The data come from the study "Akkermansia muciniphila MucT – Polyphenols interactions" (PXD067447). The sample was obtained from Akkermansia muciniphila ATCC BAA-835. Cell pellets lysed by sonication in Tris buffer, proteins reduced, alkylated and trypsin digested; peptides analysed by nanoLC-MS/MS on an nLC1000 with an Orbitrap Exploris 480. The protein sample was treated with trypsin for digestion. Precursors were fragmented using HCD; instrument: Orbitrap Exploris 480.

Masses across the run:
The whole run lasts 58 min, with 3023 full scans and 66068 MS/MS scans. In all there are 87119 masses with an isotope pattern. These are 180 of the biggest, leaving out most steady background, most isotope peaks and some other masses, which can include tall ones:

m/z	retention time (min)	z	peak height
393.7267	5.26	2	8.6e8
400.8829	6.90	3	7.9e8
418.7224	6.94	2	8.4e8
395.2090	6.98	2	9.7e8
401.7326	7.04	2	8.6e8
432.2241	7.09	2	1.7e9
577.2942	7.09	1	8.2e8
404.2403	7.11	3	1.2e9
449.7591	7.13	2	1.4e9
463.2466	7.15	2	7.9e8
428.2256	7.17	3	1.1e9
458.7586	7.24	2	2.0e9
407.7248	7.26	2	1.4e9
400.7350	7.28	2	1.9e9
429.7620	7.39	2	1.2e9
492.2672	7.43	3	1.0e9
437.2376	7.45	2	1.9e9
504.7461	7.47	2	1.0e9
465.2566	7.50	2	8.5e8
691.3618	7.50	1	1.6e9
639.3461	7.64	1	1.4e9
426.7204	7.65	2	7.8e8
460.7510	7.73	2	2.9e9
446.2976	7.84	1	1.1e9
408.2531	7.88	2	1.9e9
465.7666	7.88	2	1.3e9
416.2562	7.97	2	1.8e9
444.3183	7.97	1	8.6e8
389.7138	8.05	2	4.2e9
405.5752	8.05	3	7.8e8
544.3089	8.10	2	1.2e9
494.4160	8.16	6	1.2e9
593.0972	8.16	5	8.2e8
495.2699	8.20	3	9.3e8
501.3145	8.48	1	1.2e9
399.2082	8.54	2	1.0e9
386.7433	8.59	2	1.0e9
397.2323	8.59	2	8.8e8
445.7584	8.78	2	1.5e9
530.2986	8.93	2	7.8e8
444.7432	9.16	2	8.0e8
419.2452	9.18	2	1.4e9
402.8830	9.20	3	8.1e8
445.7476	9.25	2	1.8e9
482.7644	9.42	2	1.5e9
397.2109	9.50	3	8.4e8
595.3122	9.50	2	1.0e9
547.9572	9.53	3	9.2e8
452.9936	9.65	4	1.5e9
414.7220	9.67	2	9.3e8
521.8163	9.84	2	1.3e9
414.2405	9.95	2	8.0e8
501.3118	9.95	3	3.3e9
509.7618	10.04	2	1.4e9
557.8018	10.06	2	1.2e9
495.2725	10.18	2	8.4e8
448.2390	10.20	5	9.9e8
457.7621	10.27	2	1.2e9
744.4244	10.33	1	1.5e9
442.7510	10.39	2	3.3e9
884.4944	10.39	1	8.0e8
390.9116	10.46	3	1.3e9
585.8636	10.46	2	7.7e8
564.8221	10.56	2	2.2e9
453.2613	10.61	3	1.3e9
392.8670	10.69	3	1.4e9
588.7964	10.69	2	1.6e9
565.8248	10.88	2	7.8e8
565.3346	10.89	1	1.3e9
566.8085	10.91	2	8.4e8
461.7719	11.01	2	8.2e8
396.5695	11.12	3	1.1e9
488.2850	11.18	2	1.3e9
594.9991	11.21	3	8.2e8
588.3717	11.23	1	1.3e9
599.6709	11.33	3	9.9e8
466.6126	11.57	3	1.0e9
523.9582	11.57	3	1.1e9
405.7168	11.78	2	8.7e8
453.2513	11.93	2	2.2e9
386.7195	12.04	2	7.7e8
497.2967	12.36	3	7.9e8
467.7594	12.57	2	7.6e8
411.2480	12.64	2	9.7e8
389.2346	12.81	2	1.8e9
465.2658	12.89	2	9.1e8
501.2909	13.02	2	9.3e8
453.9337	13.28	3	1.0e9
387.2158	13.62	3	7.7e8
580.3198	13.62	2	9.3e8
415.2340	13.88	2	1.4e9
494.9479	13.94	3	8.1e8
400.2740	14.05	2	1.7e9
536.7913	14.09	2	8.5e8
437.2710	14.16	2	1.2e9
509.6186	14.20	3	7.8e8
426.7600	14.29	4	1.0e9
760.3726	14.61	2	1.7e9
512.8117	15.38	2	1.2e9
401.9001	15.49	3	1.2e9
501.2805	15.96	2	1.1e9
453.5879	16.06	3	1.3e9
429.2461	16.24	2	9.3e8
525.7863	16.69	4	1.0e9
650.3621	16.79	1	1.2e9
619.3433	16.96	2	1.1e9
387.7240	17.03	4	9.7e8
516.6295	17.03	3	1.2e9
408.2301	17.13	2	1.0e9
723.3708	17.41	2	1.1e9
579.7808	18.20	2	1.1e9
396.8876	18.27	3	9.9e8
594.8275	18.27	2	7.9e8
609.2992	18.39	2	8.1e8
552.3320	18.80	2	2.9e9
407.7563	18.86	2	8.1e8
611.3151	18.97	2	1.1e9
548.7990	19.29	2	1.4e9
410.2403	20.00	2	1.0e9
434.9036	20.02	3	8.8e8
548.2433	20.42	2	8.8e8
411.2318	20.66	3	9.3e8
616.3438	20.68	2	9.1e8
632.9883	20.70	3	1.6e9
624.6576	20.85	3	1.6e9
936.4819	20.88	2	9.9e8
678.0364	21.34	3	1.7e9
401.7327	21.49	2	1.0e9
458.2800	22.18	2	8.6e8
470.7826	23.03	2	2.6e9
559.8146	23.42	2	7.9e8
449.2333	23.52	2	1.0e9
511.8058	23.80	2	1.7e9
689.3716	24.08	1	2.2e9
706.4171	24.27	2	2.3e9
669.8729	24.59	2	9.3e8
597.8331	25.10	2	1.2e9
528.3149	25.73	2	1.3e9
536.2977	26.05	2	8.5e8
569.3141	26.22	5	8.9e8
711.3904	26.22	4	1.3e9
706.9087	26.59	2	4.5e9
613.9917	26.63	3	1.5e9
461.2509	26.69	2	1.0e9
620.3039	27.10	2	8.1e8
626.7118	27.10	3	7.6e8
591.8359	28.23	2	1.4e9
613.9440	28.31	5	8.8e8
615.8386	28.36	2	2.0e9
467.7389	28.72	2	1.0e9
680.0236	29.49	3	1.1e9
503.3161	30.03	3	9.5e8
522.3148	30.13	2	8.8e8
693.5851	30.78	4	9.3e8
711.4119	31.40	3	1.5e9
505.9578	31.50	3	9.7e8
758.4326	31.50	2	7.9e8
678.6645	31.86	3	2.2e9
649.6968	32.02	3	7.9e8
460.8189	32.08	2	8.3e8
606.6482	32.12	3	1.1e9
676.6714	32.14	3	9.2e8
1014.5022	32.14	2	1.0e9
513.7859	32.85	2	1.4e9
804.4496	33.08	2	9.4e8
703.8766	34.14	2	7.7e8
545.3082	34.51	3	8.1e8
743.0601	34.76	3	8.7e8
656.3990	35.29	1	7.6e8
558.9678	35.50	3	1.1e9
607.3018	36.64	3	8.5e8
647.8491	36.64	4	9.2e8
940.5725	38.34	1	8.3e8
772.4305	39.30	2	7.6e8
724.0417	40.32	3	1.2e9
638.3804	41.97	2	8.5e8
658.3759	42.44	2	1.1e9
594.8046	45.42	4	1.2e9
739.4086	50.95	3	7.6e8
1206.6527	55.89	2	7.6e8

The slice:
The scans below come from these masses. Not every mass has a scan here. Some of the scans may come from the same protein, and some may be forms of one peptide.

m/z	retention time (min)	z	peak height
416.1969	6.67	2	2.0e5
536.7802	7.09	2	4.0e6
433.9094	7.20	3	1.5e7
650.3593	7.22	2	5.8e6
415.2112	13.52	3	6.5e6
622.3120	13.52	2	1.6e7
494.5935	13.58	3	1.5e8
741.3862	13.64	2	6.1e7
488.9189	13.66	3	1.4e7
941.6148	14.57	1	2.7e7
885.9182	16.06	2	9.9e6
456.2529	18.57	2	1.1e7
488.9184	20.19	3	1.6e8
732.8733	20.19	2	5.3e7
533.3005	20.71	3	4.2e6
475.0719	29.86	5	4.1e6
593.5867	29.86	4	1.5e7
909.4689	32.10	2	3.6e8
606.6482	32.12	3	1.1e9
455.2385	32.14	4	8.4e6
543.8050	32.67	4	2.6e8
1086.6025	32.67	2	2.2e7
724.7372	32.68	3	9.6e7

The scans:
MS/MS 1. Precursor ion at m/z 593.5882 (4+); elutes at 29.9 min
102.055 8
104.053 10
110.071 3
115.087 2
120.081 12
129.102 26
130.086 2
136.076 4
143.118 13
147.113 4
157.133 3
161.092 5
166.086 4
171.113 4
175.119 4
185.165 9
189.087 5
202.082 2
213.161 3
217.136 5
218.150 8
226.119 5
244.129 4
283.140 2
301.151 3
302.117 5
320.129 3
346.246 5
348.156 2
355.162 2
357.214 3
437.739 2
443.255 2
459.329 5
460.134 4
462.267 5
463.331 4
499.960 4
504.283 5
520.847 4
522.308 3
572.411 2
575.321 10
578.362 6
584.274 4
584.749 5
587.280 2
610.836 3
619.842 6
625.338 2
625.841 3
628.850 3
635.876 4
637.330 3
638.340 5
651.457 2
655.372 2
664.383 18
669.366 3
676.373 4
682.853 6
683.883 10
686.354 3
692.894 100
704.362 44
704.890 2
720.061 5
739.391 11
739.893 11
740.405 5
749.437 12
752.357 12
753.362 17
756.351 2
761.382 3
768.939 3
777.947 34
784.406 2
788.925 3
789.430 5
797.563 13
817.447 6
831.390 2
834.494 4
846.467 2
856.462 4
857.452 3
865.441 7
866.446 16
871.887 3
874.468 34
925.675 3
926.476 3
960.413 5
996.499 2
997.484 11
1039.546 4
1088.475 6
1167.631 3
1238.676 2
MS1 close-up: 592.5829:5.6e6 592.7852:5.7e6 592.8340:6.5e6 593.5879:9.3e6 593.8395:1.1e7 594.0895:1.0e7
Peptide: KDIFAELGLGGDDDKPKILKAK
How sure: secure
Identified fragments:
102.055	imm(E)
120.081	imm(F)
129.102	y1-H2O
130.086	y1-NH3
143.118	internal LG-CO
147.113	y1
171.113	internal LG
218.150	y2
226.119	b2-H2O
244.129	b2
346.246	y3
348.156	internal FAE
357.214	b3
437.739	b8^2+
443.255	y12^3+
459.329	y4
462.267	y13^3+
463.331	y8^2+
499.960	y14^3+
504.283	b4
520.847	y9^2+
572.411	y5
575.321	b5
578.362	y10^2+
635.876	y11^2+
638.340	b18^3+
651.457	internal PKILKA
664.383	y12^2+
683.883	y13-H2O^2+
686.354	b6-H2O
692.894	y13^2+
704.362	b6
749.437	y14^2+
768.939	y15-H2O^2+
777.947	y15^2+
797.563	y7
817.447	b7
834.494	y16^2+
856.462	b8-H2O
874.468	b8
Probable second peptide in the scan: TSMIDDSFIR (2+), giving y1 175.119, b2 189.087, b3 320.129, y4 522.308, y5 637.330, y6 752.357, y7 865.441

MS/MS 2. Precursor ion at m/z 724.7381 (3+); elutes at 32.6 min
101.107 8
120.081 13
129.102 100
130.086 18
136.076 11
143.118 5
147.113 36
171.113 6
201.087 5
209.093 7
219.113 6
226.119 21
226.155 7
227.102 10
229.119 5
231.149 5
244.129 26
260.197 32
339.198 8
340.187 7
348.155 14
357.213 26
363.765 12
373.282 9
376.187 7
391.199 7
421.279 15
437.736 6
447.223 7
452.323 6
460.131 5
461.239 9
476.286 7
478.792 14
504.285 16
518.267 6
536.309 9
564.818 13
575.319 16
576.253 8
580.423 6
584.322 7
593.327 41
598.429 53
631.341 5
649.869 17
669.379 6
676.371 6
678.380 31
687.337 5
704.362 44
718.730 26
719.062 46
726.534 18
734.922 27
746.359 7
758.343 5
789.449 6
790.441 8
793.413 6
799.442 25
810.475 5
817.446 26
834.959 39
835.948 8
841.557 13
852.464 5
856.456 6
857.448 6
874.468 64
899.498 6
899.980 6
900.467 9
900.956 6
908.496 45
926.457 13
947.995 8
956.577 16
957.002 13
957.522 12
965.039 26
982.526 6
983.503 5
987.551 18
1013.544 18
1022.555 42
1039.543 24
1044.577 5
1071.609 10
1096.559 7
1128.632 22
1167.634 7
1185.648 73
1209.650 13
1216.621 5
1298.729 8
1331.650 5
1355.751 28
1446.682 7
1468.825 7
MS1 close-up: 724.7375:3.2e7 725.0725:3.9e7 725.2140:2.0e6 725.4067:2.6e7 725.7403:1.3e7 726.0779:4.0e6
Against scan 1, the neutral mass is about 199.13 Da lighter. Shared peaks include that scan's b3, b4, b5, b6, b7, b8, b8^2+ and y1. Shifted by that mass, divided by the ion's charge: that scan's y4 to 260.197 (y2 here), y5 to 373.282 (y3 here), y7 to 598.429 (y5 here), y8^2+ to 363.765 (y6^2+ here), y9^2+ to 421.279 (y7^2+ here).
Peptide: KDIFAELGLGGDDDKPKILK
How sure: secure
Identified fragments:
101.107	a1
120.081	imm(F)
129.102	y1-H2O
130.086	y1-NH3
143.118	internal LG-CO
147.113	y1
171.113	internal LG
201.087	internal AE
219.113	internal FA
226.119	b2-H2O
226.155	internal KP
227.102	b2-NH3
229.119	internal DI
244.129	b2
260.197	y2
340.187	b3-NH3
348.155	internal FAE
357.213	b3
363.765	y6^2+
373.282	y3
376.187	internal DIF
421.279	y7^2+
437.736	b8^2+
447.223	internal DIFA
452.323	internal PKIL
461.239	internal IFAE
476.286	a4
478.792	y8^2+
504.285	b4
536.309	y9^2+
564.818	y10^2+
575.319	b5
584.322	y11-H2O^2+
593.327	y11^2+
598.429	y5
649.869	y12^2+
669.379	y13-H2O^2+
676.371	a6
678.380	y13^2+
687.337	b6-NH3
704.362	b6
718.730	parent-H2O^3+
719.062	parent-NH3^3+
734.922	y14^2+
789.449	a7
790.441	y15-H2O^2+
799.442	y15^2+
817.446	b7
834.959	y16^2+
841.557	y7
856.456	b8-H2O
857.448	b8-NH3
874.468	b8
899.498	y17-H2O^2+
899.980	y17-NH3^2+
900.467	b17^2+
908.496	y17^2+
947.995	b18-H2O^2+
956.577	y8
957.002	b18^2+
965.039	y18^2+
987.551	b9
1013.544	b19^2+
1022.555	y19^2+
1044.577	b10
1071.609	y9
1128.632	y10
1167.634	y11-H2O
1185.648	y11
1216.621	b12
1298.729	y12
1331.650	b13
1355.751	y13
1446.682	b14
1468.825	y14

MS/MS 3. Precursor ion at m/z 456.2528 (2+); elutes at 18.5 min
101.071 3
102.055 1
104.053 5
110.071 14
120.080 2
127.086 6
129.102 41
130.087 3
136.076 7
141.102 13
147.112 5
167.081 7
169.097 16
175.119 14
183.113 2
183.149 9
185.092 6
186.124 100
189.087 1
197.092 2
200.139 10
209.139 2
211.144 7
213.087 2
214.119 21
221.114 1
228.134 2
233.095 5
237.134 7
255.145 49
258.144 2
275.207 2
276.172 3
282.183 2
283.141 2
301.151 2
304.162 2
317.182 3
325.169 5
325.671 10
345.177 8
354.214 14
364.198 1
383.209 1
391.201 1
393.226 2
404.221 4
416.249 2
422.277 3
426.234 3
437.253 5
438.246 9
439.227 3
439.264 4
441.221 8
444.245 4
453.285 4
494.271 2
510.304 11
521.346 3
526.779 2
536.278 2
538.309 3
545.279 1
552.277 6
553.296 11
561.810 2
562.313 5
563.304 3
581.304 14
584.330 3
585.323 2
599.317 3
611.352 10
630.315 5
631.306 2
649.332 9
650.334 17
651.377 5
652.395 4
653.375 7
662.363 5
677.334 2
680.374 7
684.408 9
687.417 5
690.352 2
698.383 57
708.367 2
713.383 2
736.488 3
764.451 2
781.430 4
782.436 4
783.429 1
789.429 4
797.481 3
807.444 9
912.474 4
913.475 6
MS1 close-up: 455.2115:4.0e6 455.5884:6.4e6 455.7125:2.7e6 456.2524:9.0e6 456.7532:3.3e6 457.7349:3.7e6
Peptide: NVSTGVVHV
How sure: secure
Identified fragments:
110.071	imm(H)
186.124	a2
189.087	internal ST
197.092	b2-NH3
214.119	b2
237.134	y2-H2O
255.145	y2
258.144	internal TGV
283.141	b3-H2O
301.151	b3
345.177	internal VSTG
354.214	y3
393.226	internal GVVH
453.285	y4
510.304	y5
611.352	y6
680.374	y7-H2O
698.383	y7

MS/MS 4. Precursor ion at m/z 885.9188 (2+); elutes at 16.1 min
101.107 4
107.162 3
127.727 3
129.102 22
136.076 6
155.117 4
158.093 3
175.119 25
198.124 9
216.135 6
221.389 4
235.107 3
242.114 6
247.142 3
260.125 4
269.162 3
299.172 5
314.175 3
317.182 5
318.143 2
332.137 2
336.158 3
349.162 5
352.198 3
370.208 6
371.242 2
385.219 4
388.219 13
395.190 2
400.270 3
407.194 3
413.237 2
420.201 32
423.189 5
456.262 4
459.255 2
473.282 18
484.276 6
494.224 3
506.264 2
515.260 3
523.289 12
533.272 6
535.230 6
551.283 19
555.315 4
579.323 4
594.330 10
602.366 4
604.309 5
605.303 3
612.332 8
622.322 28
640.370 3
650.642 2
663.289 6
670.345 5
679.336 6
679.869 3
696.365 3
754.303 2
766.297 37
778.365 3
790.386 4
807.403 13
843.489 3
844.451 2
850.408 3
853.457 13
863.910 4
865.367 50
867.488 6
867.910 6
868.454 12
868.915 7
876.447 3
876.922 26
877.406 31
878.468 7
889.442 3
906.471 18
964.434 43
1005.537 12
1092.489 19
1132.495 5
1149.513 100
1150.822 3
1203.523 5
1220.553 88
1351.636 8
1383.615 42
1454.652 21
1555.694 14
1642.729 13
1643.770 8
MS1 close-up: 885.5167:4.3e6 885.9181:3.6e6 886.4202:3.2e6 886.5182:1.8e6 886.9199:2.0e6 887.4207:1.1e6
Peptide: KSTAYAGQVVCQDAC[Propionamide]R
How sure: probable
Identified fragments:
101.107	a1
136.076	imm(Y)
158.093	y1-NH3
175.119	y1
198.124	b2-H2O
216.135	b2
235.107	internal AY
242.114	internal STA-H2O
260.125	internal STA
299.172	b3-H2O
317.182	b3
318.143	internal TAY-H2O
332.137	y2-NH3
336.158	internal TAY
349.162	y2
370.208	b4-H2O
388.219	b4
407.194	internal TAYA
420.201	y3
423.189	internal STAY
523.289	a5
533.272	b5-H2O
535.230	y4
551.283	b5
604.309	b6-H2O
622.322	b6
663.289	y5
679.336	b7
766.297	y6
807.403	b8
865.367	y7
877.406	parent-NH3^2+
878.468	a9
889.442	b9-NH3
906.471	b9
964.434	y8
1005.537	b10
1092.489	y9
1132.495	y10-NH3
1149.513	y10
1203.523	y11-NH3
1220.553	y11
1351.636	b13
1383.615	y12
1454.652	y13
1555.694	y14
1642.729	y15

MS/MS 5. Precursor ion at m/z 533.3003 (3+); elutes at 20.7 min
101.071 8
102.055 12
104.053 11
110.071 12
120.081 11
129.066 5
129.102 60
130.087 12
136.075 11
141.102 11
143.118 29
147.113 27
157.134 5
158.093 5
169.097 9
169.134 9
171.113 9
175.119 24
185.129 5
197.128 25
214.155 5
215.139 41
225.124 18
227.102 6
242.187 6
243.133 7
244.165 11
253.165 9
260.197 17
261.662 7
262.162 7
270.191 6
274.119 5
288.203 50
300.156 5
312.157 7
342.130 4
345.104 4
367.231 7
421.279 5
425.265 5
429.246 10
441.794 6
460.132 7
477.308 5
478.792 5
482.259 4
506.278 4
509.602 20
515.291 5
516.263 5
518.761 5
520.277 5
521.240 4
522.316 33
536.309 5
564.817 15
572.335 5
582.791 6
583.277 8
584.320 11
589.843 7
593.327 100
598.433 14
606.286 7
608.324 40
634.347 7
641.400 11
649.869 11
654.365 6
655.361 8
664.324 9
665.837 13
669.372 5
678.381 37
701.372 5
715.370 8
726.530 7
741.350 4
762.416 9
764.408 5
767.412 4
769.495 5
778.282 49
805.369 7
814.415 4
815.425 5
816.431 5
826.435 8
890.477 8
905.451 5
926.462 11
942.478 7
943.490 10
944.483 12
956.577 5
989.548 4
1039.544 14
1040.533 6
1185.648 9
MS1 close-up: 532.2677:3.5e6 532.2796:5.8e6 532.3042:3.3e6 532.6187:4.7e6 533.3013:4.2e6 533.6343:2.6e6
Against scan 2, this peptide measures about 574.31 Da lighter. The peaks in common include that scan's y8, y8^2+, y9^2+, y10^2+, y11, y11^2+, y12^2+ and y13^2+. Shifted by that mass: scan 2's b7 to 243.133 (b2 here), b8 to 300.156 (b3 here).
Peptide: ELGLGGDDDKPKILK
How sure: secure
Identified fragments:
102.055	a1
129.102	y1-H2O
130.087	y1-NH3
147.113	y1
215.139	a2
225.124	b2-H2O
242.187	y2-H2O
243.133	b2
260.197	y2
300.156	b3
345.104	internal GGDD
421.279	y7^2+
478.792	y8^2+
536.309	y9^2+
564.817	y10^2+
584.320	y11-H2O^2+
593.327	y11^2+
598.433	y5
649.869	y12^2+
669.372	y13-H2O^2+
678.381	y13^2+
726.530	y6
956.577	y8
1185.648	y11

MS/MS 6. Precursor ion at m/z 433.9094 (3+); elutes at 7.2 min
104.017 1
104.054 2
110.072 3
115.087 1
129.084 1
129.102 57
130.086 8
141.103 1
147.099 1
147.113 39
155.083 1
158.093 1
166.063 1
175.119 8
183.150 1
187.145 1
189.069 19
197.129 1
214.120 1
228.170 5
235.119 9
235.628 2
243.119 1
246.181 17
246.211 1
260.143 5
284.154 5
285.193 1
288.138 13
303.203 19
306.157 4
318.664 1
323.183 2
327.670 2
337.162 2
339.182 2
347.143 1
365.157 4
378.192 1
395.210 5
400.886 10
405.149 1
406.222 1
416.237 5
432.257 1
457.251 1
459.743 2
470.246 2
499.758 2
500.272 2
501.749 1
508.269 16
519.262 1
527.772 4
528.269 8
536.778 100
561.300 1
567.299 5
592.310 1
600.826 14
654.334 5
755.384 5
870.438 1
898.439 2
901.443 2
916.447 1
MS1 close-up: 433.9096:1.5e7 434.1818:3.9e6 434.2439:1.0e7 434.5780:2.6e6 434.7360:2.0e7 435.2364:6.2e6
Peptide: VKGPGSGRESAVR
How sure: secure
Identified fragments:
129.084	y2-NH3^2+
158.093	y1-NH3
175.119	y1
228.170	b2
285.193	b3
339.182	y10^3+
400.886	y12^3+
432.257	y4
459.743	y9^2+
499.758	y10-NH3^2+
508.269	y10^2+
527.772	y11-H2O^2+
528.269	y11-NH3^2+
536.778	y11^2+
561.300	y5
592.310	y12-NH3^2+
600.826	y12^2+
901.443	y9-NH3

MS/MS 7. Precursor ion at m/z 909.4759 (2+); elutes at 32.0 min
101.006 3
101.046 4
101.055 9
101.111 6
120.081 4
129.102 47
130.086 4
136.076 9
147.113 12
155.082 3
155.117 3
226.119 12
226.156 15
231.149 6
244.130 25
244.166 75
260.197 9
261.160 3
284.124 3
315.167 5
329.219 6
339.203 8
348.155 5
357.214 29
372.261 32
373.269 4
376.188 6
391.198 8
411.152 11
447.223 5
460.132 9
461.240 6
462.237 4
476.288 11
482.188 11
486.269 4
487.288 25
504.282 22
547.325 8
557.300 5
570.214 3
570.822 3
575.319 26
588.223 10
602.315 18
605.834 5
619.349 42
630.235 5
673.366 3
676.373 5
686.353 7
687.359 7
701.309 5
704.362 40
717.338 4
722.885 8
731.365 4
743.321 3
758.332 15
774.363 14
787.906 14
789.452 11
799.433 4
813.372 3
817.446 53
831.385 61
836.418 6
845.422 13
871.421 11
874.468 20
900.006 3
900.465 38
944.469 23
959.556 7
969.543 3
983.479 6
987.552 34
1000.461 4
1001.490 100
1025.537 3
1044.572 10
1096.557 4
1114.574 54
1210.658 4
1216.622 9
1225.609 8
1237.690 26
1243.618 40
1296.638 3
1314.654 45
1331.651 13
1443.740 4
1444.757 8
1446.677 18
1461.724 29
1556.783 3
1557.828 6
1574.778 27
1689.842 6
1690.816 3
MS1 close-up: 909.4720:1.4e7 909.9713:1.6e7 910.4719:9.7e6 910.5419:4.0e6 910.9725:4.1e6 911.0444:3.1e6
Relative to scan 2, this peptide measures about 354.26 Da lighter. The peaks in common include that scan's b7, b8, b9, b10, b12, b13, b14 and y1. Moved by the same mass, divided by the ion's charge: scan 2's b19^2+ to 836.418 (b16^2+ here), y5 to 244.166 (y2 here), y8 to 602.315 (y5 here), y9 to 717.338 (y6 here), y10 to 774.363 (y7 here).
Peptide: KDIFAELGLGGDDDKPK
How sure: probable
Identified fragments:
120.081	imm(F)
129.102	y1-H2O
130.086	y1-NH3
147.113	y1
226.119	b2-H2O
226.156	y2-H2O
244.130	b2
244.166	y2
261.160	internal IF
329.219	a3
339.203	b3-H2O
348.155	internal FAE
357.214	b3
372.261	y3
376.188	internal DIF
447.223	internal DIFA
461.240	internal IFAE
476.288	a4
486.269	b4-H2O
487.288	y4
504.282	b4
547.325	a5
575.319	b5
602.315	y5
686.353	b6-H2O
704.362	b6
717.338	y6
731.365	y14^2+
774.363	y7
787.906	y15^2+
789.452	a7
799.433	b7-H2O
813.372	y8-H2O
817.446	b7
831.385	y8
836.418	b16^2+
845.422	y16^2+
874.468	b8
900.465	parent-H2O^2+
944.469	y9
959.556	a9
969.543	b9-H2O
983.479	y10-H2O
987.552	b9
1001.490	y10
1044.572	b10
1096.557	y11-H2O
1114.574	y11
1216.622	b12
1225.609	y12-H2O
1243.618	y12
1296.638	y13-H2O
1314.654	y13
1331.651	b13
1446.677	b14
1461.724	y14
1574.778	b15
1689.842	y16

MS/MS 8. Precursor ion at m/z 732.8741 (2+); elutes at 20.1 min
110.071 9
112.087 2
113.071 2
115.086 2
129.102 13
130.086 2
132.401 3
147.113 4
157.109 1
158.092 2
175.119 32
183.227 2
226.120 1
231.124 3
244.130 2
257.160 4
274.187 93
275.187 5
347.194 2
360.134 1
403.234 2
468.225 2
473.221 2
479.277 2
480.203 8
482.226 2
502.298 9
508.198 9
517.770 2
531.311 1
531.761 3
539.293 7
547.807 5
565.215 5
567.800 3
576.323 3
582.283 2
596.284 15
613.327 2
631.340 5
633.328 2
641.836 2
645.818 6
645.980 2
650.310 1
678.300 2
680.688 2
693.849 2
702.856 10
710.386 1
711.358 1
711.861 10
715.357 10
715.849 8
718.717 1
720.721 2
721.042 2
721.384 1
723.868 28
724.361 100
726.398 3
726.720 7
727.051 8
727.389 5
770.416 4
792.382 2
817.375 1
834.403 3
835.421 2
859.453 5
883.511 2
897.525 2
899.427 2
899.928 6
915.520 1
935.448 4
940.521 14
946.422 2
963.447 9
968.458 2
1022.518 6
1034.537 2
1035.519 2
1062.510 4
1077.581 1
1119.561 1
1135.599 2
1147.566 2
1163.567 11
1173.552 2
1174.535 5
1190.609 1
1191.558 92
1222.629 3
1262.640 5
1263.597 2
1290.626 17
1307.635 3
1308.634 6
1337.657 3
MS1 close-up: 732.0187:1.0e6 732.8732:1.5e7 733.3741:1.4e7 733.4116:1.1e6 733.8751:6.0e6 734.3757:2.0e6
Peptide: [Gln->pyro-Glu]-QAMGHGLREVEVR
How sure: secure
Identified fragments:
110.071	imm(H)
112.087	imm(R-NH3)
157.109	y1-H2O
158.092	y1-NH3
175.119	y1
257.160	y2-NH3
274.187	y2
403.234	y3
473.221	b9-H2O^2+
479.277	y8^2+
480.203	a5
482.226	b9^2+
502.298	y4
508.198	b5
531.761	b10^2+
539.293	y9-NH3^2+
547.807	y9^2+
565.215	b6
567.800	y10-NH3^2+
576.323	y10^2+
596.284	b11^2+
613.327	y5-H2O
631.340	y5
633.328	y11-NH3^2+
641.836	y11^2+
645.818	b12^2+
650.310	a7
678.300	b7
723.868	parent-H2O^2+
724.361	parent-NH3^2+
770.416	y6-NH3
817.375	b8-NH3
834.403	b8
935.448	a9
940.521	y8-NH3
946.422	b9-NH3
963.447	b9
1062.510	b10
1077.581	y9-NH3
1163.567	a11
1173.552	b11-H2O
1174.535	b11-NH3
1191.558	b11
1290.626	b12

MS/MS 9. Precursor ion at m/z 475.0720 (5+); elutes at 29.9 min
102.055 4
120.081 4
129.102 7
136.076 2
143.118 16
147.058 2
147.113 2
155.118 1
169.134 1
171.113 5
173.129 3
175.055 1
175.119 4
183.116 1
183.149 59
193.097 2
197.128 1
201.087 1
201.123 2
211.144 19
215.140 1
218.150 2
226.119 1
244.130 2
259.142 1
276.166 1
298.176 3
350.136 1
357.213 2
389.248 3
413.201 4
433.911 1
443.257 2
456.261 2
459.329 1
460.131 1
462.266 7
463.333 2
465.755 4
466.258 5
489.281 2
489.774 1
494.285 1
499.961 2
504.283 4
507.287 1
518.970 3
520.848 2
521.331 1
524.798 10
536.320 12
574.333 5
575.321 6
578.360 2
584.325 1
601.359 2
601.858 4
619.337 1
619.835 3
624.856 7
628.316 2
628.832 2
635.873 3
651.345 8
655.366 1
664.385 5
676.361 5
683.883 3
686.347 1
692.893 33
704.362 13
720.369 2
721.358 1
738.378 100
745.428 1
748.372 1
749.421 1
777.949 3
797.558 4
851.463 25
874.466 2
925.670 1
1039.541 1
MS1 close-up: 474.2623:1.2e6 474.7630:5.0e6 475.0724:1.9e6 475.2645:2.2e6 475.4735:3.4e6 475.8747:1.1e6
Same neutral mass as scan 1, at another charge and at about the same time. Shared peaks include scan 1's y10^2+, y11^2+, y12^2+, y12^3+, y13^2+, y13^3+, y14^3+ and y15^2+.
Peptide: KDIFAELGLGGDDDKPKILKAK
How sure: secure
Identified fragments:
102.055	imm(E)
120.081	imm(F)
129.102	y1-H2O
147.113	y1
201.123	y2-NH3
218.150	y2
226.119	b2-H2O
244.130	b2
357.213	b3
443.257	y12^3+
459.329	y4
462.266	y13^3+
463.333	y8^2+
494.285	b9^2+
499.961	y14^3+
504.283	b4
518.970	y15^3+
520.848	y9^2+
575.321	b5
578.360	y10^2+
635.873	y11^2+
664.385	y12^2+
683.883	y13-H2O^2+
686.347	b6-H2O
692.893	y13^2+
704.362	b6
777.949	y15^2+
797.558	y7
874.466	b8
925.670	y8

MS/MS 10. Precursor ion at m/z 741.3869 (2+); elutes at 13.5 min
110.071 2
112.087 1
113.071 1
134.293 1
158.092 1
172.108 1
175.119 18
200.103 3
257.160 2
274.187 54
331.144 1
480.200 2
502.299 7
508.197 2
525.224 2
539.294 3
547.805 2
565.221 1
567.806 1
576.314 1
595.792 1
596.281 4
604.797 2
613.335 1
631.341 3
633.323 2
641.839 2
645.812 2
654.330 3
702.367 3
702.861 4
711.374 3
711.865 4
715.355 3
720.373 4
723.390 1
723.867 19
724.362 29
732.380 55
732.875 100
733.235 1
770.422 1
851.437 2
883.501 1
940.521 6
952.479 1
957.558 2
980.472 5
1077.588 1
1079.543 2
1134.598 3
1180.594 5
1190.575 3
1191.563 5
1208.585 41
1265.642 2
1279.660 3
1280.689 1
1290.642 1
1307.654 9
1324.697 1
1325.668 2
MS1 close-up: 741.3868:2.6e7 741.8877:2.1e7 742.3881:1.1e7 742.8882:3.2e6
Relative to scan 8, the neutral mass is about 17.03 Da heavier. The peaks in common include that scan's y1, y2, y4, y5, y9^2+, y10^2+ and y11^2+. Shifted by that mass: that scan's b5 to 525.224, b8 to 851.437, b9 to 980.472, b10 to 1079.543, b11 to 1208.585.
Peptide: QAMGHGLREVEVR
How sure: secure
Identified fragments:
110.071	imm(H)
112.087	imm(R-NH3)
158.092	y1-NH3
172.108	a2
175.119	y1
200.103	b2
257.160	y2-NH3
274.187	y2
331.144	b3
502.299	y4
508.197	b5-NH3
525.224	b5
539.294	y9-NH3^2+
547.805	y9^2+
565.221	b6-NH3
567.806	y10-NH3^2+
576.314	y10^2+
595.792	b11-H2O^2+
596.281	b11-NH3^2+
604.797	b11^2+
613.335	y5-H2O
631.341	y5
633.323	y11-NH3^2+
641.839	y11^2+
645.812	b12-NH3^2+
654.330	b12^2+
732.380	parent-H2O^2+
732.875	parent-NH3^2+
770.422	y6-NH3
851.437	b8
883.501	y7-NH3
940.521	y8-NH3
952.479	a9
980.472	b9
1077.588	y9-NH3
1079.543	b10
1134.598	y10-NH3
1180.594	a11
1190.575	b11-H2O
1191.563	b11-NH3
1208.585	b11
1265.642	y11-NH3
1279.660	a12
1307.654	b12

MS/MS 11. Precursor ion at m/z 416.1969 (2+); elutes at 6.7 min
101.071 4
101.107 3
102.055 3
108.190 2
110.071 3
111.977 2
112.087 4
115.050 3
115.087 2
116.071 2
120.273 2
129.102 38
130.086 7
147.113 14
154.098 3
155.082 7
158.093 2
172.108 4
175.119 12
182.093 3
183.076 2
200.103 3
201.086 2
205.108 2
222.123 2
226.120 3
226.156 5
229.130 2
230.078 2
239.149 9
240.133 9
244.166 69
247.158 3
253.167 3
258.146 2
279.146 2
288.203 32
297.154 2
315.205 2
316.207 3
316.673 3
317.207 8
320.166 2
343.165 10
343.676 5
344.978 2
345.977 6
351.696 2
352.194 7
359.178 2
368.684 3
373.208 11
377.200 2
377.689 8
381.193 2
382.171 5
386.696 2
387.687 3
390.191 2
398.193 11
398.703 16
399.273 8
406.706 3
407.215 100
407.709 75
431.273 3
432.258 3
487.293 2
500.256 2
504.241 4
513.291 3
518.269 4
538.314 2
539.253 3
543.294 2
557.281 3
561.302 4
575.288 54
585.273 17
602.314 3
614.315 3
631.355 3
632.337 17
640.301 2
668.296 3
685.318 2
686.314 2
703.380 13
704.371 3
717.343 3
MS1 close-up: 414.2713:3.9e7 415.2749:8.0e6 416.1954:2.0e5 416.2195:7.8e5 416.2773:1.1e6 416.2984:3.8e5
Relative to scan 7, the neutral mass is about 986.56 Da lighter. Recurring here: scan 7's y1, y2, y4, y5 and y6.
Peptide: GGDDDKPK
How sure: favoured
Identified fragments:
101.107	imm(K)
115.050	b2
129.102	y1-H2O
130.086	y1-NH3
147.113	y1
226.156	y2-H2O
230.078	b3
244.166	y2
359.178	y6^2+
387.687	y7^2+
487.293	y4
602.314	y5
717.343	y6

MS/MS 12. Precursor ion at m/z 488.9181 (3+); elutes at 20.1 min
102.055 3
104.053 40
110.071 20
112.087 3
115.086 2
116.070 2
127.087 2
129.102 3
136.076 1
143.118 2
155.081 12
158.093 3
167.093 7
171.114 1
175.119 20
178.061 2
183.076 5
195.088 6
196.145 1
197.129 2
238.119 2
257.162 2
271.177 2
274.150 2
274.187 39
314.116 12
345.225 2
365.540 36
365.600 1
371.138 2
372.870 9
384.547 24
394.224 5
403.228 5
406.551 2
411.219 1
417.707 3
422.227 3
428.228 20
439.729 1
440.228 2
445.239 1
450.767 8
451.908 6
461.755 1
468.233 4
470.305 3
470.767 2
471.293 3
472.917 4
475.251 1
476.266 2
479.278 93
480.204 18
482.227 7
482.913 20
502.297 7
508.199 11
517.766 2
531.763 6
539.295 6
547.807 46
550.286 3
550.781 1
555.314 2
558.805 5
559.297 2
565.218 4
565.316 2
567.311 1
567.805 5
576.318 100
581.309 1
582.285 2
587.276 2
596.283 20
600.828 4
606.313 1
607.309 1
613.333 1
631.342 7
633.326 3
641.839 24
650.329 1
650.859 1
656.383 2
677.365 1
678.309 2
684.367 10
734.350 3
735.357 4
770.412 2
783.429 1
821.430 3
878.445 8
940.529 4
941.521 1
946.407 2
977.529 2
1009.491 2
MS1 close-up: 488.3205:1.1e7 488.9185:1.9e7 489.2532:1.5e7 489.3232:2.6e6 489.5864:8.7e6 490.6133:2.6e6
The same neutral mass as scan 8, in a different charge state and at about the same time. The peaks in common include that scan's y2, y3, y4, y5, y8^2+, y9^2+, y10^2+ and y11^2+.
Peptide: [Gln->pyro-Glu]-QAMGHGLREVEVR
How sure: secure
Identified fragments:
102.055	imm(E)
104.053	imm(M)
110.071	imm(H)
112.087	imm(R-NH3)
143.118	internal GL-CO
155.081	a2
158.093	y1-NH3
167.093	internal GH-CO
171.114	internal GL
175.119	y1
183.076	b2
195.088	internal GH
257.162	y2-NH3
274.187	y2
314.116	b3
371.138	b4
384.547	y10^3+
394.224	y6^2+
403.228	y3
417.707	b8^2+
428.228	y11^3+
450.767	y7^2+
451.908	y12^3+
470.767	y8-NH3^2+
479.278	y8^2+
480.204	a5
482.227	b9^2+
482.913	parent-H2O^3+
502.297	y4
508.199	b5
531.763	b10^2+
539.295	y9-NH3^2+
547.807	y9^2+
565.218	b6
567.311	y10-H2O^2+
567.805	y10-NH3^2+
576.318	y10^2+
587.276	b11-H2O^2+
596.283	b11^2+
613.333	y5-H2O
631.342	y5
633.326	y11-NH3^2+
641.839	y11^2+
678.309	b7
770.412	y6-NH3
940.529	y8-NH3

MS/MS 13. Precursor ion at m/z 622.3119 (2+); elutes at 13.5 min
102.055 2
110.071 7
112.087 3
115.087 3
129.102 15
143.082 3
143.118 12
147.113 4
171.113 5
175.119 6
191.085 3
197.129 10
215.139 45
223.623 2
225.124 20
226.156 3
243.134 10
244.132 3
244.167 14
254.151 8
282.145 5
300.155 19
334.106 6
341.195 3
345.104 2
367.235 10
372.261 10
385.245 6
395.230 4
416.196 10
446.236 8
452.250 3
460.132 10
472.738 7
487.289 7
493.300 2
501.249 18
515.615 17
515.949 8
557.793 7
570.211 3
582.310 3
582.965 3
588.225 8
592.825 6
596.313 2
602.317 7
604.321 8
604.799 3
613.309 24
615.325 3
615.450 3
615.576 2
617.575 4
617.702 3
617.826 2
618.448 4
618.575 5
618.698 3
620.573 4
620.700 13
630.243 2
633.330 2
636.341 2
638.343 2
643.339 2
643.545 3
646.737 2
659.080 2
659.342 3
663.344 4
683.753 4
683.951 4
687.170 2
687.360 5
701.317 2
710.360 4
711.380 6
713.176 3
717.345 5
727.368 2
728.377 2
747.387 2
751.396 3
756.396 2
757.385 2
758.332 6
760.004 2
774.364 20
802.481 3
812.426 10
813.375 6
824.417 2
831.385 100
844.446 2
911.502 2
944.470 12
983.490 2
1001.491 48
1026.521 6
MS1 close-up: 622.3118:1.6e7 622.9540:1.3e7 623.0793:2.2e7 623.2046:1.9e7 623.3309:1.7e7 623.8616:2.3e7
Compared with scan 5, this peptide measures about 354.27 Da lighter. The peaks in common include scan 5's b2, b3 and y1. Shifted by that mass, divided by the ion's charge: that scan's y5 to 244.167 (y2 here), y6 to 372.261 (y3 here), y8 to 602.317 (y5 here), y11 to 831.385 (y8 here), y11^2+ to 416.196 (y8^2+ here).
Peptide: ELGLGGDDDKPK
How sure: secure
Identified fragments:
102.055	a1
129.102	y1-H2O
143.118	internal LG-CO
147.113	y1
171.113	internal LG
215.139	a2
225.124	b2-H2O
226.156	y2-H2O
243.134	b2
244.132	internal DK
244.167	y2
282.145	b3-H2O
300.155	b3
345.104	internal GGDD
372.261	y3
395.230	b4-H2O
416.196	y8^2+
452.250	b5-H2O
472.738	y9^2+
487.289	y4
501.249	y10^2+
557.793	y11^2+
602.317	y5
613.309	parent-H2O^2+
717.345	y6
774.364	y7
813.375	y8-H2O
831.385	y8
944.470	y9
1001.491	y10

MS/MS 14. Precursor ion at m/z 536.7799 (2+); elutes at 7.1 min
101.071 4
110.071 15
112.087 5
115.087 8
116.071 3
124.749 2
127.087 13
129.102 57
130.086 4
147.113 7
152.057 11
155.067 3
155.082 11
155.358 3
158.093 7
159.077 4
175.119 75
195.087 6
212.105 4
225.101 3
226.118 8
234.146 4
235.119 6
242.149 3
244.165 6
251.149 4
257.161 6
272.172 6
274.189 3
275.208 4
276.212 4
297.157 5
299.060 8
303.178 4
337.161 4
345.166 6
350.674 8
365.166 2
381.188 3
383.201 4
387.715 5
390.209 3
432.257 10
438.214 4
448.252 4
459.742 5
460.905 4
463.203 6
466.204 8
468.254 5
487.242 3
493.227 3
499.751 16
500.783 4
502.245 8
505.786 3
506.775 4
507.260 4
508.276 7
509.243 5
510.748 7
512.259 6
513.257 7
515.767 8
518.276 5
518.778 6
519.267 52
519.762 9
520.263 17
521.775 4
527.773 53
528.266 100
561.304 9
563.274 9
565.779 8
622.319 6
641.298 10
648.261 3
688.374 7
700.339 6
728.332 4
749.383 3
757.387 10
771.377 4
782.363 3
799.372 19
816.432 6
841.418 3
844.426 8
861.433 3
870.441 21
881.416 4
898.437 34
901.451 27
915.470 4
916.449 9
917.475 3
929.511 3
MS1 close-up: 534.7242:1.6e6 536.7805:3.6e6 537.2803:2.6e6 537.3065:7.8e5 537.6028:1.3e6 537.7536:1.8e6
Against scan 6, the neutral mass is about 227.16 Da lighter. Shared peaks include scan 6's y1, y4, y5, y9^2+ and y10^2+.
Peptide: GPGSGRESAVR
How sure: secure
Identified fragments:
112.087	imm(R-NH3)
127.087	a2
155.082	b2
158.093	y1-NH3
159.077	internal SA
175.119	y1
212.105	b3
257.161	y2-NH3
274.189	y2
387.715	y7^2+
432.257	y4
459.742	y9^2+
499.751	y10-NH3^2+
508.276	y10^2+
512.259	b6
527.773	parent-H2O^2+
528.266	parent-NH3^2+
561.304	y5
641.298	b7
700.339	a8
728.332	b8
757.387	y7-NH3
771.377	a9
799.372	b9
844.426	y8-NH3
870.441	a10
881.416	b10-NH3
898.437	b10
901.451	y9-NH3

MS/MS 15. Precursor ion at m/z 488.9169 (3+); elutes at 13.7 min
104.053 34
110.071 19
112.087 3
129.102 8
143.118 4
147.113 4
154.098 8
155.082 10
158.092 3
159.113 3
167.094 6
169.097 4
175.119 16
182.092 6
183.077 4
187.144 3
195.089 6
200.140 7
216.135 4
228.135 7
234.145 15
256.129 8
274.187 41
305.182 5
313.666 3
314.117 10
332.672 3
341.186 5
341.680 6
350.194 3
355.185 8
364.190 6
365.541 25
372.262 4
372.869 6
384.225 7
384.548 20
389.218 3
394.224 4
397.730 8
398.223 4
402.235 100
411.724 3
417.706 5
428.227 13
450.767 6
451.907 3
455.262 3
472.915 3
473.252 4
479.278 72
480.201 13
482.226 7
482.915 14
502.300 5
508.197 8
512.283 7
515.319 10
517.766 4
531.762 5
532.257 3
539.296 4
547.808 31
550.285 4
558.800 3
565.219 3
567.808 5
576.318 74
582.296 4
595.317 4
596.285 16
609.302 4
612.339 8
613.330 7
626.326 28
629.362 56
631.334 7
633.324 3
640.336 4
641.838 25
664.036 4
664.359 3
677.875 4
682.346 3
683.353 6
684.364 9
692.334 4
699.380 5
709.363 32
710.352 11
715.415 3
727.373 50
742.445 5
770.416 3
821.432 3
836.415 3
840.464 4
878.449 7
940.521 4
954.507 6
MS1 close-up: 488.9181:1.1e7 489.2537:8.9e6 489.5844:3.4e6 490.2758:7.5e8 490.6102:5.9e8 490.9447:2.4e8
Same precursor as scan 12, but 6 min earlier. Shared peaks include scan 12's y7^2+, y8^2+, y9^2+, y10^2+, y10^3+, y11^2+, y11^3+ and y12^3+.
Peptide: [Gln->pyro-Glu]-QAMGHGLREVEVR
How sure: secure
Identified fragments:
104.053	imm(M)
110.071	imm(H)
112.087	imm(R-NH3)
155.082	a2
158.092	y1-NH3
167.094	internal GH-CO
175.119	y1
183.077	b2
195.089	internal GH
274.187	y2
314.117	b3
384.548	y10^3+
394.224	y6^2+
417.706	b8^2+
428.227	y11^3+
450.767	y7^2+
451.907	y12^3+
479.278	y8^2+
480.201	a5
482.226	b9^2+
482.915	parent-H2O^3+
502.300	y4
508.197	b5
531.762	b10^2+
539.296	y9-NH3^2+
547.808	y9^2+
565.219	b6
567.808	y10-NH3^2+
576.318	y10^2+
596.285	b11^2+
613.330	y5-H2O
633.324	y11-NH3^2+
641.838	y11^2+
770.416	y6-NH3
940.521	y8-NH3

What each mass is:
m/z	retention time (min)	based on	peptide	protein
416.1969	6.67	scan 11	GGDDDKPK (uncertain)	rpsK, if the peptide is right
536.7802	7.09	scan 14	GPGSGRESAVR	rpsK
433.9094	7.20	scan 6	VKGPGSGRESAVR	rpsK
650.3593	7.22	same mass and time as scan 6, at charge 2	VKGPGSGRESAVR	rpsK
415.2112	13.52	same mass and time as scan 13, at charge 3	ELGLGGDDDKPK	rpsK
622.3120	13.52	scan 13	ELGLGGDDDKPK	rpsK
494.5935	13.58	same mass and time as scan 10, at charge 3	QAMGHGLREVEVR	rpsK
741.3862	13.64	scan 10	QAMGHGLREVEVR	rpsK
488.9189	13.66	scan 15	[Gln->pyro-Glu]-QAMGHGLREVEVR	rpsK
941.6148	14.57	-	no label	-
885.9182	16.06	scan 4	KSTAYAGQVVCQDAC[Propionamide]R	rpsK
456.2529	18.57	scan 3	NVSTGVVHV	rpsK
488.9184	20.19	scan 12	[Gln->pyro-Glu]-QAMGHGLREVEVR	rpsK
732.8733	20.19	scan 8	[Gln->pyro-Glu]-QAMGHGLREVEVR	rpsK
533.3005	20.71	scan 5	ELGLGGDDDKPKILK	rpsK
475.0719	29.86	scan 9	KDIFAELGLGGDDDKPKILKAK	rpsK
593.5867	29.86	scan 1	KDIFAELGLGGDDDKPKILKAK	rpsK
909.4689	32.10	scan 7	KDIFAELGLGGDDDKPK	rpsK
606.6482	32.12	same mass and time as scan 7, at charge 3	KDIFAELGLGGDDDKPK	rpsK
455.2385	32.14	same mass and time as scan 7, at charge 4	KDIFAELGLGGDDDKPK	rpsK
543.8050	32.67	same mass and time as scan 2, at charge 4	KDIFAELGLGGDDDKPKILK	rpsK
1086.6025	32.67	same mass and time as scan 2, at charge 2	KDIFAELGLGGDDDKPKILK	rpsK
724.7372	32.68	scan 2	KDIFAELGLGGDDDKPKILK	rpsK

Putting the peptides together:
- Scans 1, 2, 3, 4, 5, 6, 7, 8, 9, 10, 12, 13, 14 and 15: 10 peptides of Small ribosomal subunit protein uS11 (rpsK, B2UNG4). These scans cover residues 44-65, 69-77 and 111-152 of its 183 residues. Scan 11 may belong here too.